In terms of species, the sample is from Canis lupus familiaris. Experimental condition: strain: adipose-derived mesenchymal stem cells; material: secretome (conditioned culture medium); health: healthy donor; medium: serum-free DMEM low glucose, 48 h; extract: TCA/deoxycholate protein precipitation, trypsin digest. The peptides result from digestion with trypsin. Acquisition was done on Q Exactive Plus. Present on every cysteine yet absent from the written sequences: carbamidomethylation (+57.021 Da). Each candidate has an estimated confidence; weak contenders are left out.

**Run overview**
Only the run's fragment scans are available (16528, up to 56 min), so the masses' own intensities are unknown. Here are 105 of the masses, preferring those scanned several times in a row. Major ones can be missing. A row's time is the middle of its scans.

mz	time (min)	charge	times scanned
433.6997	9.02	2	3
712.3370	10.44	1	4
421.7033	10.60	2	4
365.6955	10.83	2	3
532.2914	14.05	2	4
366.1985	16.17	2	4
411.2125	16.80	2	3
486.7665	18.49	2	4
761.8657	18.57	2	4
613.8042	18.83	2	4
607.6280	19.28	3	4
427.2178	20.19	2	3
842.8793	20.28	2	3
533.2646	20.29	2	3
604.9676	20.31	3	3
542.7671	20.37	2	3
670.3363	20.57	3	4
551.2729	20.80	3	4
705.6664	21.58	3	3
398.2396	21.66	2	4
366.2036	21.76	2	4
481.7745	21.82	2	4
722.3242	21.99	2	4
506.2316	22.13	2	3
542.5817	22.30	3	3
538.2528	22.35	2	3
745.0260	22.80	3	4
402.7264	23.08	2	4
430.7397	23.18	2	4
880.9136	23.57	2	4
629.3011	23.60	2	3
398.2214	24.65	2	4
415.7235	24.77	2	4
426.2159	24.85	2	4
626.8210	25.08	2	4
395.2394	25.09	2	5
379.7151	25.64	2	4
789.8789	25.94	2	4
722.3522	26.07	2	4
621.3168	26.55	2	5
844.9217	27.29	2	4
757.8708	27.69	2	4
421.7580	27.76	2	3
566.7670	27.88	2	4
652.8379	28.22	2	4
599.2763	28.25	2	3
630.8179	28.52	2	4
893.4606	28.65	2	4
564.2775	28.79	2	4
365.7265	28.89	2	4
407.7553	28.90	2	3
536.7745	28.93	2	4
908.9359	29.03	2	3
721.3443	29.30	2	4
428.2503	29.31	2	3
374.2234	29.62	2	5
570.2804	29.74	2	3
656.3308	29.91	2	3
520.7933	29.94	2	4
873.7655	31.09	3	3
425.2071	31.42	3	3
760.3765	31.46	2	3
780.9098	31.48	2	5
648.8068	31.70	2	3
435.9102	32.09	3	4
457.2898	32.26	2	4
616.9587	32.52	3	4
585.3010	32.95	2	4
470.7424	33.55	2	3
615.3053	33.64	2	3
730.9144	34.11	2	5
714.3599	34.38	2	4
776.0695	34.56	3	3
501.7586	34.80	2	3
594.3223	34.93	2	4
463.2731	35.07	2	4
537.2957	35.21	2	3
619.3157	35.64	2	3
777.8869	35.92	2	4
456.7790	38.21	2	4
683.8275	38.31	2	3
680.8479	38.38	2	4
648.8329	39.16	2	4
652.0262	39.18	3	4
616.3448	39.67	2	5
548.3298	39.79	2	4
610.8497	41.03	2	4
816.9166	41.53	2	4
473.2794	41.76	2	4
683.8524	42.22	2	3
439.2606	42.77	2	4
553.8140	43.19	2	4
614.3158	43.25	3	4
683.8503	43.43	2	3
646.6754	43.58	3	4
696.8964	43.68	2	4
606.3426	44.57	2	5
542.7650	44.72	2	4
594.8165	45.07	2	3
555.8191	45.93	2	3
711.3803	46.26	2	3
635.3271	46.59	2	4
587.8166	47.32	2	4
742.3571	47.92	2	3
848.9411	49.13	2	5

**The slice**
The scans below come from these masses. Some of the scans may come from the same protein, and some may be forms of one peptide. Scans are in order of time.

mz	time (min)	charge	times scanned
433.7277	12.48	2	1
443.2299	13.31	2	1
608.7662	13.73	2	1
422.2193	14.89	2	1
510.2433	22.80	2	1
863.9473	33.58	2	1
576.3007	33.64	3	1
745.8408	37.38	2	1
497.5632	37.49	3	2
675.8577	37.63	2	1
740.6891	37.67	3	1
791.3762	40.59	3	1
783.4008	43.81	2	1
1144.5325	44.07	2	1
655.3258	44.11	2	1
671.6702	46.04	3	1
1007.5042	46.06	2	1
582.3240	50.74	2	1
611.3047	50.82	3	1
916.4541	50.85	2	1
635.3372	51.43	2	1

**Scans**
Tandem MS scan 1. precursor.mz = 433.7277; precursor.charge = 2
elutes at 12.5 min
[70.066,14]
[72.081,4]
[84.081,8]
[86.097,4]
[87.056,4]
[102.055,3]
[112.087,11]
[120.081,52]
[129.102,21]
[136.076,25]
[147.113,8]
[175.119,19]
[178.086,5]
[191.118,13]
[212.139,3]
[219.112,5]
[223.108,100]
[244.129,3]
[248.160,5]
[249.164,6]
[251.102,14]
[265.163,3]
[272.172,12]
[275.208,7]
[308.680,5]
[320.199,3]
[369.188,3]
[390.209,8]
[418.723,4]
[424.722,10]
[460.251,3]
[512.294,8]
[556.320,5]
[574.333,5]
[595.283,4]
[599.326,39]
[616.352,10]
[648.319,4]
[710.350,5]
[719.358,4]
Fragment ions: y1 +R 175.119; y2 +P 272.172; y4^2+ +TR 265.163; y5 +S 616.352; y5^2+ 308.680; y6^2+ +Y 390.209; b2 +SY 251.102; b5 +STR 595.283; y4-17 512.294; y5-17 599.326; a2 223.108; prec-18^2+ 424.722; P immonium 70.066; R-17 immonium 112.087; Y immonium 136.076
Possible peptides:
* SYSTRPR - 99%
Source protein: Serpin family F member 1 (SERPINF1, A0A8C0PWC9)

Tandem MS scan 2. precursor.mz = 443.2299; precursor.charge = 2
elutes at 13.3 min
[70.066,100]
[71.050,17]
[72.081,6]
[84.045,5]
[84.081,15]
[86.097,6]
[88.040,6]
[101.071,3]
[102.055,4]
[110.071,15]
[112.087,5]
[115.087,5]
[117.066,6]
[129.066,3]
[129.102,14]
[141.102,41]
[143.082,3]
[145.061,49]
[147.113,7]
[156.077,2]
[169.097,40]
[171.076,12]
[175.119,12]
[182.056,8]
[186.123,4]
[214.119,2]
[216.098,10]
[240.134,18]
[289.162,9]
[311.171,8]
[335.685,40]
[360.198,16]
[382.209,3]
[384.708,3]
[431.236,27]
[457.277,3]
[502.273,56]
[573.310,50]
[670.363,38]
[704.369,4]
Fragment ions: y1 +R 175.119; y3 +GG 289.162; y4 +A 360.198; y5 +A 431.236; y6 +A 502.273; y7 +A 573.310; y8 +P 670.363; y8^2+ 335.685; b2 +SG 145.061; b3 +A 216.098; a2 117.066; internal GA-28 101.071; internal AA-28 115.087; internal GA 129.066; internal AP-28 141.102; internal AA 143.082; internal AP 169.097; internal AAA 214.119; internal APA 240.134; internal APAA 311.171; internal PAAAA 382.209; P immonium 70.066; R-17 immonium 112.087
Possible peptides:
* SGAPAAAAGGR - 99%
Source protein: T-complex protein 1 subunit delta (CCT4, A0A8C0NST9)

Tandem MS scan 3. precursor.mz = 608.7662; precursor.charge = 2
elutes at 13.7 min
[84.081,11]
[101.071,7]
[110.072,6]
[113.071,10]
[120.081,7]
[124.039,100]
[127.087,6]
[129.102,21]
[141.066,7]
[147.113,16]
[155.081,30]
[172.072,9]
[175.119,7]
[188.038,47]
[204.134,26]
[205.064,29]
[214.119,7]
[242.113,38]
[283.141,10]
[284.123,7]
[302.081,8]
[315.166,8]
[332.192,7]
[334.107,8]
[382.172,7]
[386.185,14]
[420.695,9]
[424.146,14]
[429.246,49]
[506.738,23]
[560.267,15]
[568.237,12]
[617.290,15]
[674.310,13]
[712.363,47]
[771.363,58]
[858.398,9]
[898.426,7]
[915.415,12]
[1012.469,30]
Fragment ions: y1 +K 147.113; y3 +GQ 332.192; y4 +P 429.246; y7 +PGE 712.363; y9 +GE 898.426; b2 +GN 172.072; y1-18 129.102; y3-17 315.166; b3-17 302.081; K-17 immonium 84.081; Q immonium 101.071
Possible peptides:
* GNM[+15.9949]GEPGEPGQK - 95%
Source protein: Collagen alpha-2(VI) chain (COL6A2, A0A8C0T5Q7)
Another precursor seems to contribute: GM[+15.9949]PGSPGGPGSDGK (2+), giving y2 204.134; b2 205.064; y6 560.267; y7 617.290; y8 674.310; y9 771.363; y10 858.398; y11 915.415; y12 1012.469

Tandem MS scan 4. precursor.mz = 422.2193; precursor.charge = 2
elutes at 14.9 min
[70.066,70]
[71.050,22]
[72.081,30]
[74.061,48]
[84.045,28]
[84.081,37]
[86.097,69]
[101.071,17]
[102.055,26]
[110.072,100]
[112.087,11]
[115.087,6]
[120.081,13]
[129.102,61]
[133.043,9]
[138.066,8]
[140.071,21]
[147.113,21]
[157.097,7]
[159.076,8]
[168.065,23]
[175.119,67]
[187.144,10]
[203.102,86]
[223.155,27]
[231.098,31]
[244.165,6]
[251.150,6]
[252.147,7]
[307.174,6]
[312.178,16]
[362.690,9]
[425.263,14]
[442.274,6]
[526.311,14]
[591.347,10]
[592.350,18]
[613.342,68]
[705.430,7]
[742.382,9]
Fragment ions: y1 +R 175.119; y2 +H 312.178; y3 +I 425.263; y4 +T 526.311; y5 +S 613.342; y5^2+ 307.174; y6 +E 742.382; b2 +TE 231.098; y6-18^2+ 362.690; a1 74.061; a2 203.102; internal IH-28 223.155; internal IH 251.150; E-18 immonium 84.045; L/I immonium 86.097; E immonium 102.055; H immonium 110.072; R-17 immonium 112.087
Possible peptides:
* TESTIHR - 99%
Source protein: Serpin family F member 1 (SERPINF1, A0A8C0PWC9)

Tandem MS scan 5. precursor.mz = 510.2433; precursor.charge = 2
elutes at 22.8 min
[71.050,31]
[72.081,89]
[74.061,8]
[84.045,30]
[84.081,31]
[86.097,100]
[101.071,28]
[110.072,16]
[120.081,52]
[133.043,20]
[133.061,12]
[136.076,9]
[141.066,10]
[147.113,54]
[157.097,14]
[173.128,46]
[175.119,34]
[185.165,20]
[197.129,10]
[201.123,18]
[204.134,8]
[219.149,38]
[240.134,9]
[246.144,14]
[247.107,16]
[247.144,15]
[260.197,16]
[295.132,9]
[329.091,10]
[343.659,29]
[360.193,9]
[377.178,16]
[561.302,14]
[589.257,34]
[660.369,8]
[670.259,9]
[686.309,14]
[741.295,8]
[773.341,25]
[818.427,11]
Fragment ions: y1 +R 175.119; y3 +SD 377.178; y5 +PD 589.257; y5^2+ 295.132; y6 +P 686.309; y6^2+ 343.659; y7 +S 773.341; b2 +VF 247.144; a2 219.149; V immonium 72.081; F immonium 120.081
Possible peptides:
* VFSPPDSDR - 99%
Source protein: Collagen alpha-2(VI) chain (COL6A2, A0A8C0T5Q7)

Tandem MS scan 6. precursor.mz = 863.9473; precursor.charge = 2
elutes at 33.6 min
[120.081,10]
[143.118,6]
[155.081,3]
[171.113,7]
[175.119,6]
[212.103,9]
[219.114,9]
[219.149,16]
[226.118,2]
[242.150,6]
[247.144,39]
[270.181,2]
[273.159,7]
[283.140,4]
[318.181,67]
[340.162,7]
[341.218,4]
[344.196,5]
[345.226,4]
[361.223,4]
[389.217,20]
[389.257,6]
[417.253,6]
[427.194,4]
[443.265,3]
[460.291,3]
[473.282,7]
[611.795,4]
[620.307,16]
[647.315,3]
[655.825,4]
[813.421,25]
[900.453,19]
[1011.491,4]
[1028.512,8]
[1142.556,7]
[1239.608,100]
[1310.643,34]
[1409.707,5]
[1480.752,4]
Fragment ions: y1 +R 175.119; y3 +GL 345.226; y4 +Q 473.282; y7 +PNE 813.421; y8 +S 900.453; y9 +Q 1028.512; y10 +N 1142.556; y11 +P 1239.608; y11^2+ 620.307; y12 +A 1310.643; y12^2+ 655.825; y13 +V 1409.707; y14 +A 1480.752; b2 +VF 247.144; b3 +A 318.181; b4 +V 417.253; y9-17 1011.491; y11-17^2+ 611.795; y12-17^2+ 647.315; a2 219.149; a4 389.257; internal AV-28 143.118; internal AV 171.113; internal PN 212.103; internal FA 219.114; internal AVA 242.150; internal APN 283.140; internal PNQ 340.162; internal FAVA 389.217; internal PNQS 427.194; F immonium 120.081
Possible peptides:
* VFAVAPNQSPNEQGLR - 99%
Source protein: Collagen alpha-2(VI) chain (COL6A2, A0A8C0T5Q7)

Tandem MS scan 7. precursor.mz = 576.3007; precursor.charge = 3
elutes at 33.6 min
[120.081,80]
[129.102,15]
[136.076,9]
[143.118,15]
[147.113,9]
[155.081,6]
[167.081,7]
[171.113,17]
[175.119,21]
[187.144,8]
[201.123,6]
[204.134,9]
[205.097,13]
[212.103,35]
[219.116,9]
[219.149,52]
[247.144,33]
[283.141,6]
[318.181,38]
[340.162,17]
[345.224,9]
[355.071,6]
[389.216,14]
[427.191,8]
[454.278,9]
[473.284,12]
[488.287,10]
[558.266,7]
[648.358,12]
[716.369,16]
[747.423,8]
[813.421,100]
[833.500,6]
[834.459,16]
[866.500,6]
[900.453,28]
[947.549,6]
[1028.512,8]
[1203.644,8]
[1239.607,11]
The same neutral mass as scan 6, in a different charge state and at about the same time. The peaks in common include scan 6's b3, y1, y3, y4, y7, y8, y9 and y11.
Fragment ions: y1 +R 175.119; y3 +GL 345.224; y4 +Q 473.284; y6 +NE 716.369; y7 +P 813.421; y8 +S 900.453; y9 +Q 1028.512; y11 +PN 1239.607; b2 +VF 247.144; b3 +A 318.181; b5 +VA 488.287; a2 219.149; internal AV-28 143.118; internal AV 171.113; internal PN 212.103; internal APN 283.141; internal PNQ 340.162; internal FAVA 389.216; internal PNQS 427.191; F immonium 120.081
Possible peptides:
* VFAVAPNQSPNEQGLR - 99%
Source protein: Collagen alpha-2(VI) chain (COL6A2, A0A8C0T5Q7)

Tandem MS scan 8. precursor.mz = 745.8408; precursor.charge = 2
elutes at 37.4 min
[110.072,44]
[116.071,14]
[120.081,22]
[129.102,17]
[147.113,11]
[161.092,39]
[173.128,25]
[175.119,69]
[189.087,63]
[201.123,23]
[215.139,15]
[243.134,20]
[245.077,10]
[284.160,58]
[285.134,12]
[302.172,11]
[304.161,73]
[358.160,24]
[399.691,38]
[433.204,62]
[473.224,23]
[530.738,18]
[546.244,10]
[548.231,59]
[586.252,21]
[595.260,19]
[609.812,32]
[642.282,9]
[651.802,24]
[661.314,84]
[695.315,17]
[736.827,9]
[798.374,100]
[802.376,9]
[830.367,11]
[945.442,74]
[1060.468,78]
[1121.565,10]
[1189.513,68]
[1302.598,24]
Fragment ions: y1 +R 175.119; y2 +E 304.161; y3 +E 433.204; y4 +D 548.231; y5 +L 661.314; y6 +H 798.374; y6^2+ 399.691; y7 +F 945.442; y7^2+ 473.224; y8 +D 1060.468; y8^2+ 530.738; y9 +E 1189.513; y9^2+ 595.260; y10 +L 1302.598; y10^2+ 651.802; y11^2+ +S 695.315; b2 +TS 189.087; b3 +L 302.172; b5 +ED 546.244; b7 +FH 830.367; y9-18^2+ 586.252; b3-18 284.160; a2 161.092; a7 802.376; internal SL-28 173.128; internal SL 201.123; internal LE-28 215.139; internal LE 243.134; internal ED 245.077; internal FH 285.134; internal LED 358.160; H immonium 110.072; F immonium 120.081
Possible peptides:
* TSLEDFHLDEER - 99%
Source protein: Serpin family F member 1 (SERPINF1, A0A8C0PWC9)

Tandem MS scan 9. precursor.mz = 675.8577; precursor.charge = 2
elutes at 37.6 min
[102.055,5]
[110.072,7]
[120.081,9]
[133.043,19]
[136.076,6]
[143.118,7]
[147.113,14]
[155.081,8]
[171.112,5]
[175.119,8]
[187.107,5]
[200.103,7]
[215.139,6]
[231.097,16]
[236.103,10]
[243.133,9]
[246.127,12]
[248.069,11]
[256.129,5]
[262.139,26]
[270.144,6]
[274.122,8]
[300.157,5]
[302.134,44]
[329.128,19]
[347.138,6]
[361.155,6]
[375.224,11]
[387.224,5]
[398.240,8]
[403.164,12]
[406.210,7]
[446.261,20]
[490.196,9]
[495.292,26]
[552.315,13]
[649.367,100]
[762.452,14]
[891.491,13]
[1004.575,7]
Fragment ions: y1 +K 147.113; y4 +PGP 398.240; y5 +P 495.292; y6 +G 552.315; y7 +P 649.367; y8 +I 762.452; y9 +E 891.491; y10 +L 1004.575; b2 +VS 187.107; b3 +C 347.138; b3-18 329.128; internal PG 155.081; internal LE-28 215.139; internal LE 243.133; internal CL-28 246.127; internal SC 248.069; internal CL 274.122; internal SCL 361.155; internal CLE 403.164; internal PGPPG 406.210; internal SCLE 490.196; E immonium 102.055; C(cam) immonium 133.043
Possible peptides:
* VSCLEIPGPPGPK - 99%
Source protein: Collagen alpha-2(VI) chain (COL6A2, A0A8C0T5Q7)

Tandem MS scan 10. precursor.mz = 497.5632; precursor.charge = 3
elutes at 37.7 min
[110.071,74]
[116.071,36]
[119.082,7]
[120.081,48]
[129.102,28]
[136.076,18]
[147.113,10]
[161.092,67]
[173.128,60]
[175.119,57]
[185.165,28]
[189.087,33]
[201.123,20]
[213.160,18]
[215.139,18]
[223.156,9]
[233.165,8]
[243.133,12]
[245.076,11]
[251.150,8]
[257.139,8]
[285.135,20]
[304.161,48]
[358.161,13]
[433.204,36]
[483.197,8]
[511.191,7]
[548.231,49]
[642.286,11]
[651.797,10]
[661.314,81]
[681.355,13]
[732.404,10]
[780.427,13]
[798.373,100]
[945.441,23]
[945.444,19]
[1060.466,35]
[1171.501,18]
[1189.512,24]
Same neutral mass as scan 8, in a different charge state and at about the same time. Recurring here: that scan's y3, y4, y5, y6, y7, y8, y9 and y10^2+.
Fragment ions: y1 +R 175.119; y2 +E 304.161; y3 +E 433.204; y4 +D 548.231; y5 +L 661.314; y6 +H 798.373; y7 +F 945.444; y8 +D 1060.466; y9 +E 1189.512; y10^2+ +L 651.797; b2 +TS 189.087; y9-18 1171.501; a2 161.092; internal SL-28 173.128; internal SL 201.123; internal LE-28 215.139; internal HL-28 223.156; internal LE 243.133; internal ED 245.076; internal HL 251.150; internal FH-28 257.139; internal FH 285.135; internal LED 358.161; H immonium 110.071; F immonium 120.081
Possible peptides:
* TSLEDFHLDEER - 99%
Source protein: Serpin family F member 1 (SERPINF1, A0A8C0PWC9)

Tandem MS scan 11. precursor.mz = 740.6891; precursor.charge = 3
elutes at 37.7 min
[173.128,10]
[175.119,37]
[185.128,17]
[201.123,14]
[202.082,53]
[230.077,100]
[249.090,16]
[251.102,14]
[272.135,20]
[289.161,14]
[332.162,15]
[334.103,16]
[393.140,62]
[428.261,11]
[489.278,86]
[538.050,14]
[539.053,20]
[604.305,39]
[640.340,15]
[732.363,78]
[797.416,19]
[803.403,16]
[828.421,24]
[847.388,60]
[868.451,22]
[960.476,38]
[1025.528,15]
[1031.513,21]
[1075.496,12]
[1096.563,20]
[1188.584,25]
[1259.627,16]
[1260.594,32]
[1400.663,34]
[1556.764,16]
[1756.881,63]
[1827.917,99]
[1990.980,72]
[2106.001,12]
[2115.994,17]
Fragment ions: y1 +R 175.119; y2 +N 289.161; y4 +TV 489.278; y5 +D 604.305; y6 +Q 732.363; y7 +D 847.388; y8 +I 960.476; y9 +D 1075.496; y10 +L 1188.584; y12 +PD 1400.663; y13 +R 1556.764; y14^2+ +V 828.421; y15 +T 1756.881; y16 +A 1827.917; y17 +Y 1990.980; y18 +D 2106.001; b2 +ND 230.077; b3 +Y 393.140; b11 1260.594; y2-17 272.135; a2 202.082; internal TV-28 173.128; internal TV 201.123; internal ATVR 428.261
Possible peptides:
* NDYATVRPDLDIDQDTVNR - 99%
Source protein: Collagen alpha-2(VI) chain (COL6A2, A0A8C0T5Q7)

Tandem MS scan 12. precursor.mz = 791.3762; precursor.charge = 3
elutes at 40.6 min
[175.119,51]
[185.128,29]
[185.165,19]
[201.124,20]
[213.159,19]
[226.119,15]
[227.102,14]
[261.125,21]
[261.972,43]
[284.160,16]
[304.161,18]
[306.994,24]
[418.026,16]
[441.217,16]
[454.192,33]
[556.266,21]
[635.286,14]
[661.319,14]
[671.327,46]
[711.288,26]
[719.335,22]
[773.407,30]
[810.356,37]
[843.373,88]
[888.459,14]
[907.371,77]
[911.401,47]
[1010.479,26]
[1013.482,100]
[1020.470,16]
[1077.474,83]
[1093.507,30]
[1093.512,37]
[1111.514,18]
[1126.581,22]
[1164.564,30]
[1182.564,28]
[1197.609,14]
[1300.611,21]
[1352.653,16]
Fragment ions: y1 +R 175.119; y2 +E 304.161; y3 +H 441.217; y7 907.371; y7^2+ 454.192; y8 +I 1020.470; y9 +G 1077.474; b2 +AL 185.128; b6 711.288; b7 +V 810.356; b8 +T 911.401; b9 +V 1010.479; b10 +T 1111.514; b10^2+ 556.266; b11 +A 1182.564; b13 +IG 1352.653; y5-64 671.327; y7-64 843.373; y9-64 1013.482; y11-64 1197.609; b10-18 1093.507; b11-18 1164.564; internal VT 201.124
Possible peptides:
* ALCNHDVTVTAIGIGDM[+15.9949]FHER - 99%
Source protein: Collagen alpha-2(VI) chain (COL6A2, A0A8C0T5Q7)

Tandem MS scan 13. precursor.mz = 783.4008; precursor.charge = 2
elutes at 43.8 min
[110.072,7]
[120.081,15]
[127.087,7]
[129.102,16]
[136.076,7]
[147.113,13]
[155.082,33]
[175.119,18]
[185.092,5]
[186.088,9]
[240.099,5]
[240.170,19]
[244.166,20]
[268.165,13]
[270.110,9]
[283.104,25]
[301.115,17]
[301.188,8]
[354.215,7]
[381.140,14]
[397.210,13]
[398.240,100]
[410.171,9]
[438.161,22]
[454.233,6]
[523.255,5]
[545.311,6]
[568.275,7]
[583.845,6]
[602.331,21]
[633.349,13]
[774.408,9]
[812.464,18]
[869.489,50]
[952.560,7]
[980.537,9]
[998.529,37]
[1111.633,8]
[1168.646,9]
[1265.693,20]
Fragment ions: y1 +K 147.113; y2 +P 244.166; y3 +G 301.188; y4 +P 398.240; y5 +F 545.311; y6 +G 602.331; y8 +PI 812.464; y9 +G 869.489; y10 +E 998.529; y12 +GI 1168.646; y13 +P 1265.693; y13^2+ 633.349; b2 +QG 186.088; b3 +D 301.115; b6 +PGI 568.275; y1-18 129.102; b3-18 283.104; b4-17 381.140; b5-17 438.161; prec-18^2+ 774.408; internal PG-28 127.087; internal PG 155.082; internal PGI 268.165; internal GDP 270.110; internal PGIE 397.210; internal PGIEG 454.233; F immonium 120.081
Possible peptides:
* QGDPGIEGPIGFPGPK - 99%
Source protein: Collagen alpha-2(VI) chain (COL6A2, A0A8C0T5Q7)

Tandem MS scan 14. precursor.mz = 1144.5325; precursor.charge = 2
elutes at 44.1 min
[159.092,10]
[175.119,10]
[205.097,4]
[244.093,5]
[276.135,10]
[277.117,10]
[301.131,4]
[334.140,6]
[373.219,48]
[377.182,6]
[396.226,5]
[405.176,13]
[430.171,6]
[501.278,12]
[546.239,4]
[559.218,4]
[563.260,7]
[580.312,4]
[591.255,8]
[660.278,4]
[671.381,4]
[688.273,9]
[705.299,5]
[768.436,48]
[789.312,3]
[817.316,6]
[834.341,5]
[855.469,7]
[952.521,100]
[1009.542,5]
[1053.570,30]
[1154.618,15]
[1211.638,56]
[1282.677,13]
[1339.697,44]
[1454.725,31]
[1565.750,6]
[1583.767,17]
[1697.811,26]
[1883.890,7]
Fragment ions: y1 +R 175.119; y3 +PT 373.219; y4 +Q 501.278; y6 +GL 671.381; y7 +P 768.436; y8 +S 855.469; y9 +P 952.521; y10 +T 1053.570; y11 +T 1154.618; y12 +G 1211.638; y13 +A 1282.677; y14 +G 1339.697; y15 +D 1454.725; y16 +E 1583.767; y17 +N 1697.811; y18 +W 1883.890; b3 +AGF 276.135; b4 +E 405.176; b5 +W 591.255; b6 +N 705.299; b7 +E 834.341; y16-18 1565.750; b6-17 688.273; b7-17 817.316; a4 377.182; a5 563.260; internal GF 205.097; internal NE 244.093; internal FE 277.117; internal WN 301.131; internal GFE 334.140; internal PGLQ 396.226; internal EWN 430.171; internal EWNE 559.218; internal PSPGLQ 580.312; W immonium 159.092
Possible peptides:
* AGFEWNEDGAGTTPSPGLQPTR - 99%
Source protein: Serpin family F member 1 (SERPINF1, A0A8C0PWC9)

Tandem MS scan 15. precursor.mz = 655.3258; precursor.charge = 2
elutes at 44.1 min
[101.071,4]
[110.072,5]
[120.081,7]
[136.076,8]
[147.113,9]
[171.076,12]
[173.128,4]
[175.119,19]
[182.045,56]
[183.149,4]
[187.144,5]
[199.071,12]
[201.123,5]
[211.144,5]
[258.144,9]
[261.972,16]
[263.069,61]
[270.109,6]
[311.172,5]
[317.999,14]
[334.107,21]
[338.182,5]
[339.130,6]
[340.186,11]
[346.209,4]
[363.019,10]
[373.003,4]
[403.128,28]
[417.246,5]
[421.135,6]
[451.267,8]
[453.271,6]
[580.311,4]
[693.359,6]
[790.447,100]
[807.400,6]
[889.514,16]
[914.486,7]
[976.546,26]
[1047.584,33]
Fragment ions: y1 +R 175.119; y2 +Y 338.182; y3 +L 451.267; y4 +E 580.311; y6 +PL 790.447; y7 +V 889.514; y8 +S 976.546; y9 +A 1047.584; b2 +DM[+15.9949] 263.069; b3 +A 334.107; b4 +S 421.135; b2-64 199.071; b3-64 270.109; b4-18 403.128; internal PL-28 183.149; internal PL 211.144; internal ASV 258.144; internal PLE 340.186; internal PLEL 453.271; Y immonium 136.076
Possible peptides:
* DM[+15.9949]ASVPLELYR - 99%
Source protein: Collagen alpha-2(VI) chain (COL6A2, A0A8C0T5Q7)

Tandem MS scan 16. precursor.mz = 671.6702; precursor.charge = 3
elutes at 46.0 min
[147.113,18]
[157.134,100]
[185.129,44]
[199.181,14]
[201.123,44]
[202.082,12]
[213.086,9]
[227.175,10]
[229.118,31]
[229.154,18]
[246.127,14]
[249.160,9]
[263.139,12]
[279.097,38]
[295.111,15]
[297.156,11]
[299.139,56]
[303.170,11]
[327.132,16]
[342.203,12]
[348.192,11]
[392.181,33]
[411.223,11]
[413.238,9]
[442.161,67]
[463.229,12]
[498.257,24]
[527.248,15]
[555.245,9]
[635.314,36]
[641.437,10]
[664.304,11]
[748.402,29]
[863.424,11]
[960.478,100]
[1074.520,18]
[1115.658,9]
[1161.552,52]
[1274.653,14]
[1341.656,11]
Fragment ions: y1 +K 147.113; y3 +TY 411.223; y4 +S 498.257; y5 +H 635.314; y6 +I 748.402; y7 +D 863.424; y8 +P 960.478; y9 +N 1074.520; y10 +S 1161.552; b2 +AL 185.129; b3 +Y 348.192; a2 157.134; internal LI-28 199.181; internal IS 201.123; internal SN 202.082; internal PD 213.086; internal LI 227.175; internal DL 229.118; internal YD 279.097; internal YY-28 299.139; internal YY 327.132; internal DLI 342.203; internal YDL 392.181; internal YYD 442.161; internal PDIH 463.229; internal LYYD 555.245
Possible peptides:
* ALYYDLISNPDIHSTYK - 99%
Source protein: Serpin family F member 1 (SERPINF1, A0A8C0PWC9)

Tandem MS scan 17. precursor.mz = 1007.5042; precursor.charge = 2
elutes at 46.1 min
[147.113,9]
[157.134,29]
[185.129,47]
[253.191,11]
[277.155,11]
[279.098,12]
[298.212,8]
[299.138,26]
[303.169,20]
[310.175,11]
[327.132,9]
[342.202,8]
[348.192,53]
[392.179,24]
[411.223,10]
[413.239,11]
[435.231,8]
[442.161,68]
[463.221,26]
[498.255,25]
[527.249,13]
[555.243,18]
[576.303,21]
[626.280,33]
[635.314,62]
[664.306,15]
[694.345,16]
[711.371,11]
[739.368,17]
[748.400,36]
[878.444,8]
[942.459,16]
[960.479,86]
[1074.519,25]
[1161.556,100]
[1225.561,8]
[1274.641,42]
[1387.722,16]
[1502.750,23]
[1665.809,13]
Fragment ions: y1 +K 147.113; y2 +Y 310.175; y3 +T 411.223; y4 +S 498.255; y5 +H 635.314; y6 +I 748.400; y8 +PD 960.479; y9 +N 1074.519; y10 +S 1161.556; y11 +I 1274.641; y12 +L 1387.722; y13 +D 1502.750; y14 +Y 1665.809; b2 +AL 185.129; b3 +Y 348.192; b5 +YD 626.280; b6 +L 739.368; y8-18 942.459; a2 157.134; a6 711.371; internal LY 277.155; internal YD 279.098; internal YY-28 299.138; internal YY 327.132; internal DLI 342.202; internal YDL 392.179; internal YYD 442.161; internal LYYD 555.243
Possible peptides:
* ALYYDLISNPDIHSTYK selected as M+1 - 99%
Source protein: Serpin family F member 1 (SERPINF1, A0A8C0PWC9)

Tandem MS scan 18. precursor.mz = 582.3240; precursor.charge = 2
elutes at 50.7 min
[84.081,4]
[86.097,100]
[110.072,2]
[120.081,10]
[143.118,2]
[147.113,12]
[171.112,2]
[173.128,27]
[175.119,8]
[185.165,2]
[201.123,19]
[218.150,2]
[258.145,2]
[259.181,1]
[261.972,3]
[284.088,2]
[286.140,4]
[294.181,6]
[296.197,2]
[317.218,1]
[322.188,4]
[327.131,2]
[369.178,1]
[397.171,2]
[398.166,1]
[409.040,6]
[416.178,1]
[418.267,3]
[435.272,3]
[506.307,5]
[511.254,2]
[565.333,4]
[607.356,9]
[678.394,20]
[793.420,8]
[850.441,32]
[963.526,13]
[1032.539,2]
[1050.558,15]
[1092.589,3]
Fragment ions: y1 +R 175.119; y2 +F 322.188; y3 +I 435.272; y4 +A 506.307; y5 +T 607.356; y6 +A 678.394; y7 +D 793.420; y8 +G 850.441; y9 +L 963.526; y10 +S 1050.558; b2 +IS 201.123; y10-18 1032.539; b3-18 296.197; a2 173.128; internal LG-28 143.118; internal LG 171.112; internal SLG 258.145; internal LGD 286.140; L/I immonium 86.097; F immonium 120.081
Possible peptides:
* ISLGDATAIFR - 99%
Source protein: Collagen alpha-2(VI) chain (COL6A2, A0A8C0T5Q7)

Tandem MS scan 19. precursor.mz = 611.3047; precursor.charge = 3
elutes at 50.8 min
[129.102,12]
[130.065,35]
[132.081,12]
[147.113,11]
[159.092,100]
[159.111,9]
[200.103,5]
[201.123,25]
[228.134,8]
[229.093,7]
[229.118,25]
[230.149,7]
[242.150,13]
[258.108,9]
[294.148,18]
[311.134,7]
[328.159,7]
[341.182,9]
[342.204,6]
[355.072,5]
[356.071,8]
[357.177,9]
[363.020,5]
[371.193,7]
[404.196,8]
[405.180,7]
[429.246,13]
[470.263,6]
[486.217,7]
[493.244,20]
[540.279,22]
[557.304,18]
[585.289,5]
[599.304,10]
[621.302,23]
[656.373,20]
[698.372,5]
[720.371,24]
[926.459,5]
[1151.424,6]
Fragment ions: y1 +K 147.113; y2 +M[+15.9949] 294.148; y4 +AQ 493.244; y5 +Q 621.302; y6 +V 720.371; b2 +LD 229.118; b3 +L 342.204; b4 +Q 470.263; b5 +E 599.304; b6 +V 698.372; b8 +NN 926.459; y1-18 129.102; y2-64 230.149; y3-18 404.196; y3-17 405.180; y4-64 429.246; y5-64 557.304; y6-64 656.373; a2 201.123; internal QA 200.103; internal VQ 228.134; internal NN 229.093; internal LQ 242.150; internal QE 258.108; internal VNN 328.159; internal DLQ 357.177; internal LQE 371.193; internal DLQE 486.217; W immonium 159.092
Possible peptides:
* LDLQEVNNWVQAQM[+15.9949]K - 99%
Source protein: Serpin family F member 1 (SERPINF1, A0A8C0PWC9)

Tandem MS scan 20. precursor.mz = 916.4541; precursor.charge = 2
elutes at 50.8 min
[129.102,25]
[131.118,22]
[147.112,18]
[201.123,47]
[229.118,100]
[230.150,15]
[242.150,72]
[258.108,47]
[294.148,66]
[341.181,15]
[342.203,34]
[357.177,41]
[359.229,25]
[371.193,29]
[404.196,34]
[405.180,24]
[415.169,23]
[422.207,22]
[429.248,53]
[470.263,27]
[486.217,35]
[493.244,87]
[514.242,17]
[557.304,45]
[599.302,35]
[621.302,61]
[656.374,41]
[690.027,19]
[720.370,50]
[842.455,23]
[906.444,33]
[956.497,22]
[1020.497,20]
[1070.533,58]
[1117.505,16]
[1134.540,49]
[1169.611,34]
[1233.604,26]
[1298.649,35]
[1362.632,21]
Same neutral mass as scan 19, at another charge and at about the same time. Recurring here: that scan's b3, b4, b5, y1, y2, y4, y5 and y6.
Fragment ions: y1 +K 147.112; y2 +M[+15.9949] 294.148; y3 +Q 422.207; y4 +A 493.244; y5 +Q 621.302; y6 +V 720.370; y7 +W 906.444; y8 +N 1020.497; y9 +N 1134.540; y10 +V 1233.604; b2 +LD 229.118; b3 +L 342.203; b4 +Q 470.263; b5 +E 599.302; y1-18 129.102; y2-64 230.150; y3-18 404.196; y3-17 405.180; y4-64 429.248; y5-64 557.304; y6-64 656.374; y7-64 842.455; y8-64 956.497; y9-64 1070.533; y9-17 1117.505; y10-64 1169.611; y11-64 1298.649; a2 201.123; internal LQ 242.150; internal QE 258.108; internal DLQ 357.177; internal LQE 371.193; internal NNW 415.169; internal DLQE 486.217; internal VNNW 514.242
Possible peptides:
* LDLQEVNNWVQAQM[+15.9949]K - 99%
Source protein: Serpin family F member 1 (SERPINF1, A0A8C0PWC9)

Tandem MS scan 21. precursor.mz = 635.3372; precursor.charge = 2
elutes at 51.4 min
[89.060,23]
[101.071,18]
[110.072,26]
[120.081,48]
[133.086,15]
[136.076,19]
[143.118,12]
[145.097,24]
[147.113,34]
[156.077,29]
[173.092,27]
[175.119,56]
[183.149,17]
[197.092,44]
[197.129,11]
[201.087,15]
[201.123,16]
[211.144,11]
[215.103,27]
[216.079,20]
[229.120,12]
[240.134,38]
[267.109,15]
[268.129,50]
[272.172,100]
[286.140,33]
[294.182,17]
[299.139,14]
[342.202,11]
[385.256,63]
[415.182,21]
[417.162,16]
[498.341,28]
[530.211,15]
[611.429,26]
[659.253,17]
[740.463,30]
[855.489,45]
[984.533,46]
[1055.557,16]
Fragment ions: y1 +R 175.119; y2 +P 272.172; y3 +L 385.256; y4 +L 498.341; y5 +L 611.429; y6 +E 740.463; y7 +D 855.489; y8 +E 984.533; b2 +[+42.0106]-AT 215.103; b3 +A 286.140; b4 +E 415.182; b5 +D 530.211; b6 +E 659.253; b2-18 197.092; b3-18 268.129; internal TA-28 145.097; internal TA 173.092; internal LP-28 183.149; internal AE 201.087; internal LP 211.144; internal TAED 417.162
Possible peptides:
* [+42.0106]-ATAEDELLLPR - 99%
Source protein: Acyltransferase (DGAT2L6, A0A8C0RH79)

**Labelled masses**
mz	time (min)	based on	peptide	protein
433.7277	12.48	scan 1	SYSTRPR	SERPINF1
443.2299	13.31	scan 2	SGAPAAAAGGR	CCT4
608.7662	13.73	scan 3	GNM[+15.9949]GEPGEPGQK	COL6A2
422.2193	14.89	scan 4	TESTIHR	SERPINF1
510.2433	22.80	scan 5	VFSPPDSDR	COL6A2
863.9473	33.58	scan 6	VFAVAPNQSPNEQGLR	COL6A2
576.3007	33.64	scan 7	VFAVAPNQSPNEQGLR	COL6A2
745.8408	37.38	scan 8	TSLEDFHLDEER	SERPINF1
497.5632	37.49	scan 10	TSLEDFHLDEER	SERPINF1
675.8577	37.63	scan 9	VSCLEIPGPPGPK	COL6A2
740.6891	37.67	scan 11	NDYATVRPDLDIDQDTVNR	COL6A2
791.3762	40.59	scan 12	ALCNHDVTVTAIGIGDM[+15.9949]FHER	COL6A2
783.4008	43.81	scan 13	QGDPGIEGPIGFPGPK	COL6A2
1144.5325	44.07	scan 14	AGFEWNEDGAGTTPSPGLQPTR	SERPINF1
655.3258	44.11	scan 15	DM[+15.9949]ASVPLELYR	COL6A2
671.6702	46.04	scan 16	ALYYDLISNPDIHSTYK	SERPINF1
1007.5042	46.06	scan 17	ALYYDLISNPDIHSTYK selected as M+1	SERPINF1
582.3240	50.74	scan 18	ISLGDATAIFR	COL6A2
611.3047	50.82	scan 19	LDLQEVNNWVQAQM[+15.9949]K	SERPINF1
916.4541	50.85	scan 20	LDLQEVNNWVQAQM[+15.9949]K	SERPINF1
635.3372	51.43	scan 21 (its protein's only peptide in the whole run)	[+42.0106]-ATAEDELLLPR	DGAT2L6 (rests on one peptide)

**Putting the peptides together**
- Scans 1, 4, 8, 10, 14, 16, 17, 19 and 20: 6 peptides of Serpin family F member 1 (SERPINF1, A0A8C0PWC9). These scans cover residues 100-123, 161-167, 175-189, 226-237 and 360-381 of its 418 residues.
- Scans 3, 5, 6, 7, 9, 11, 12, 13, 15 and 18: 9 peptides of Collagen alpha-2(VI) chain (COL6A2, A0A8C0T5Q7). These scans cover residues 115-123, 195-240, 256-268, 278-289, 292-307, 753-773 and 995-1005 of its 1026 residues.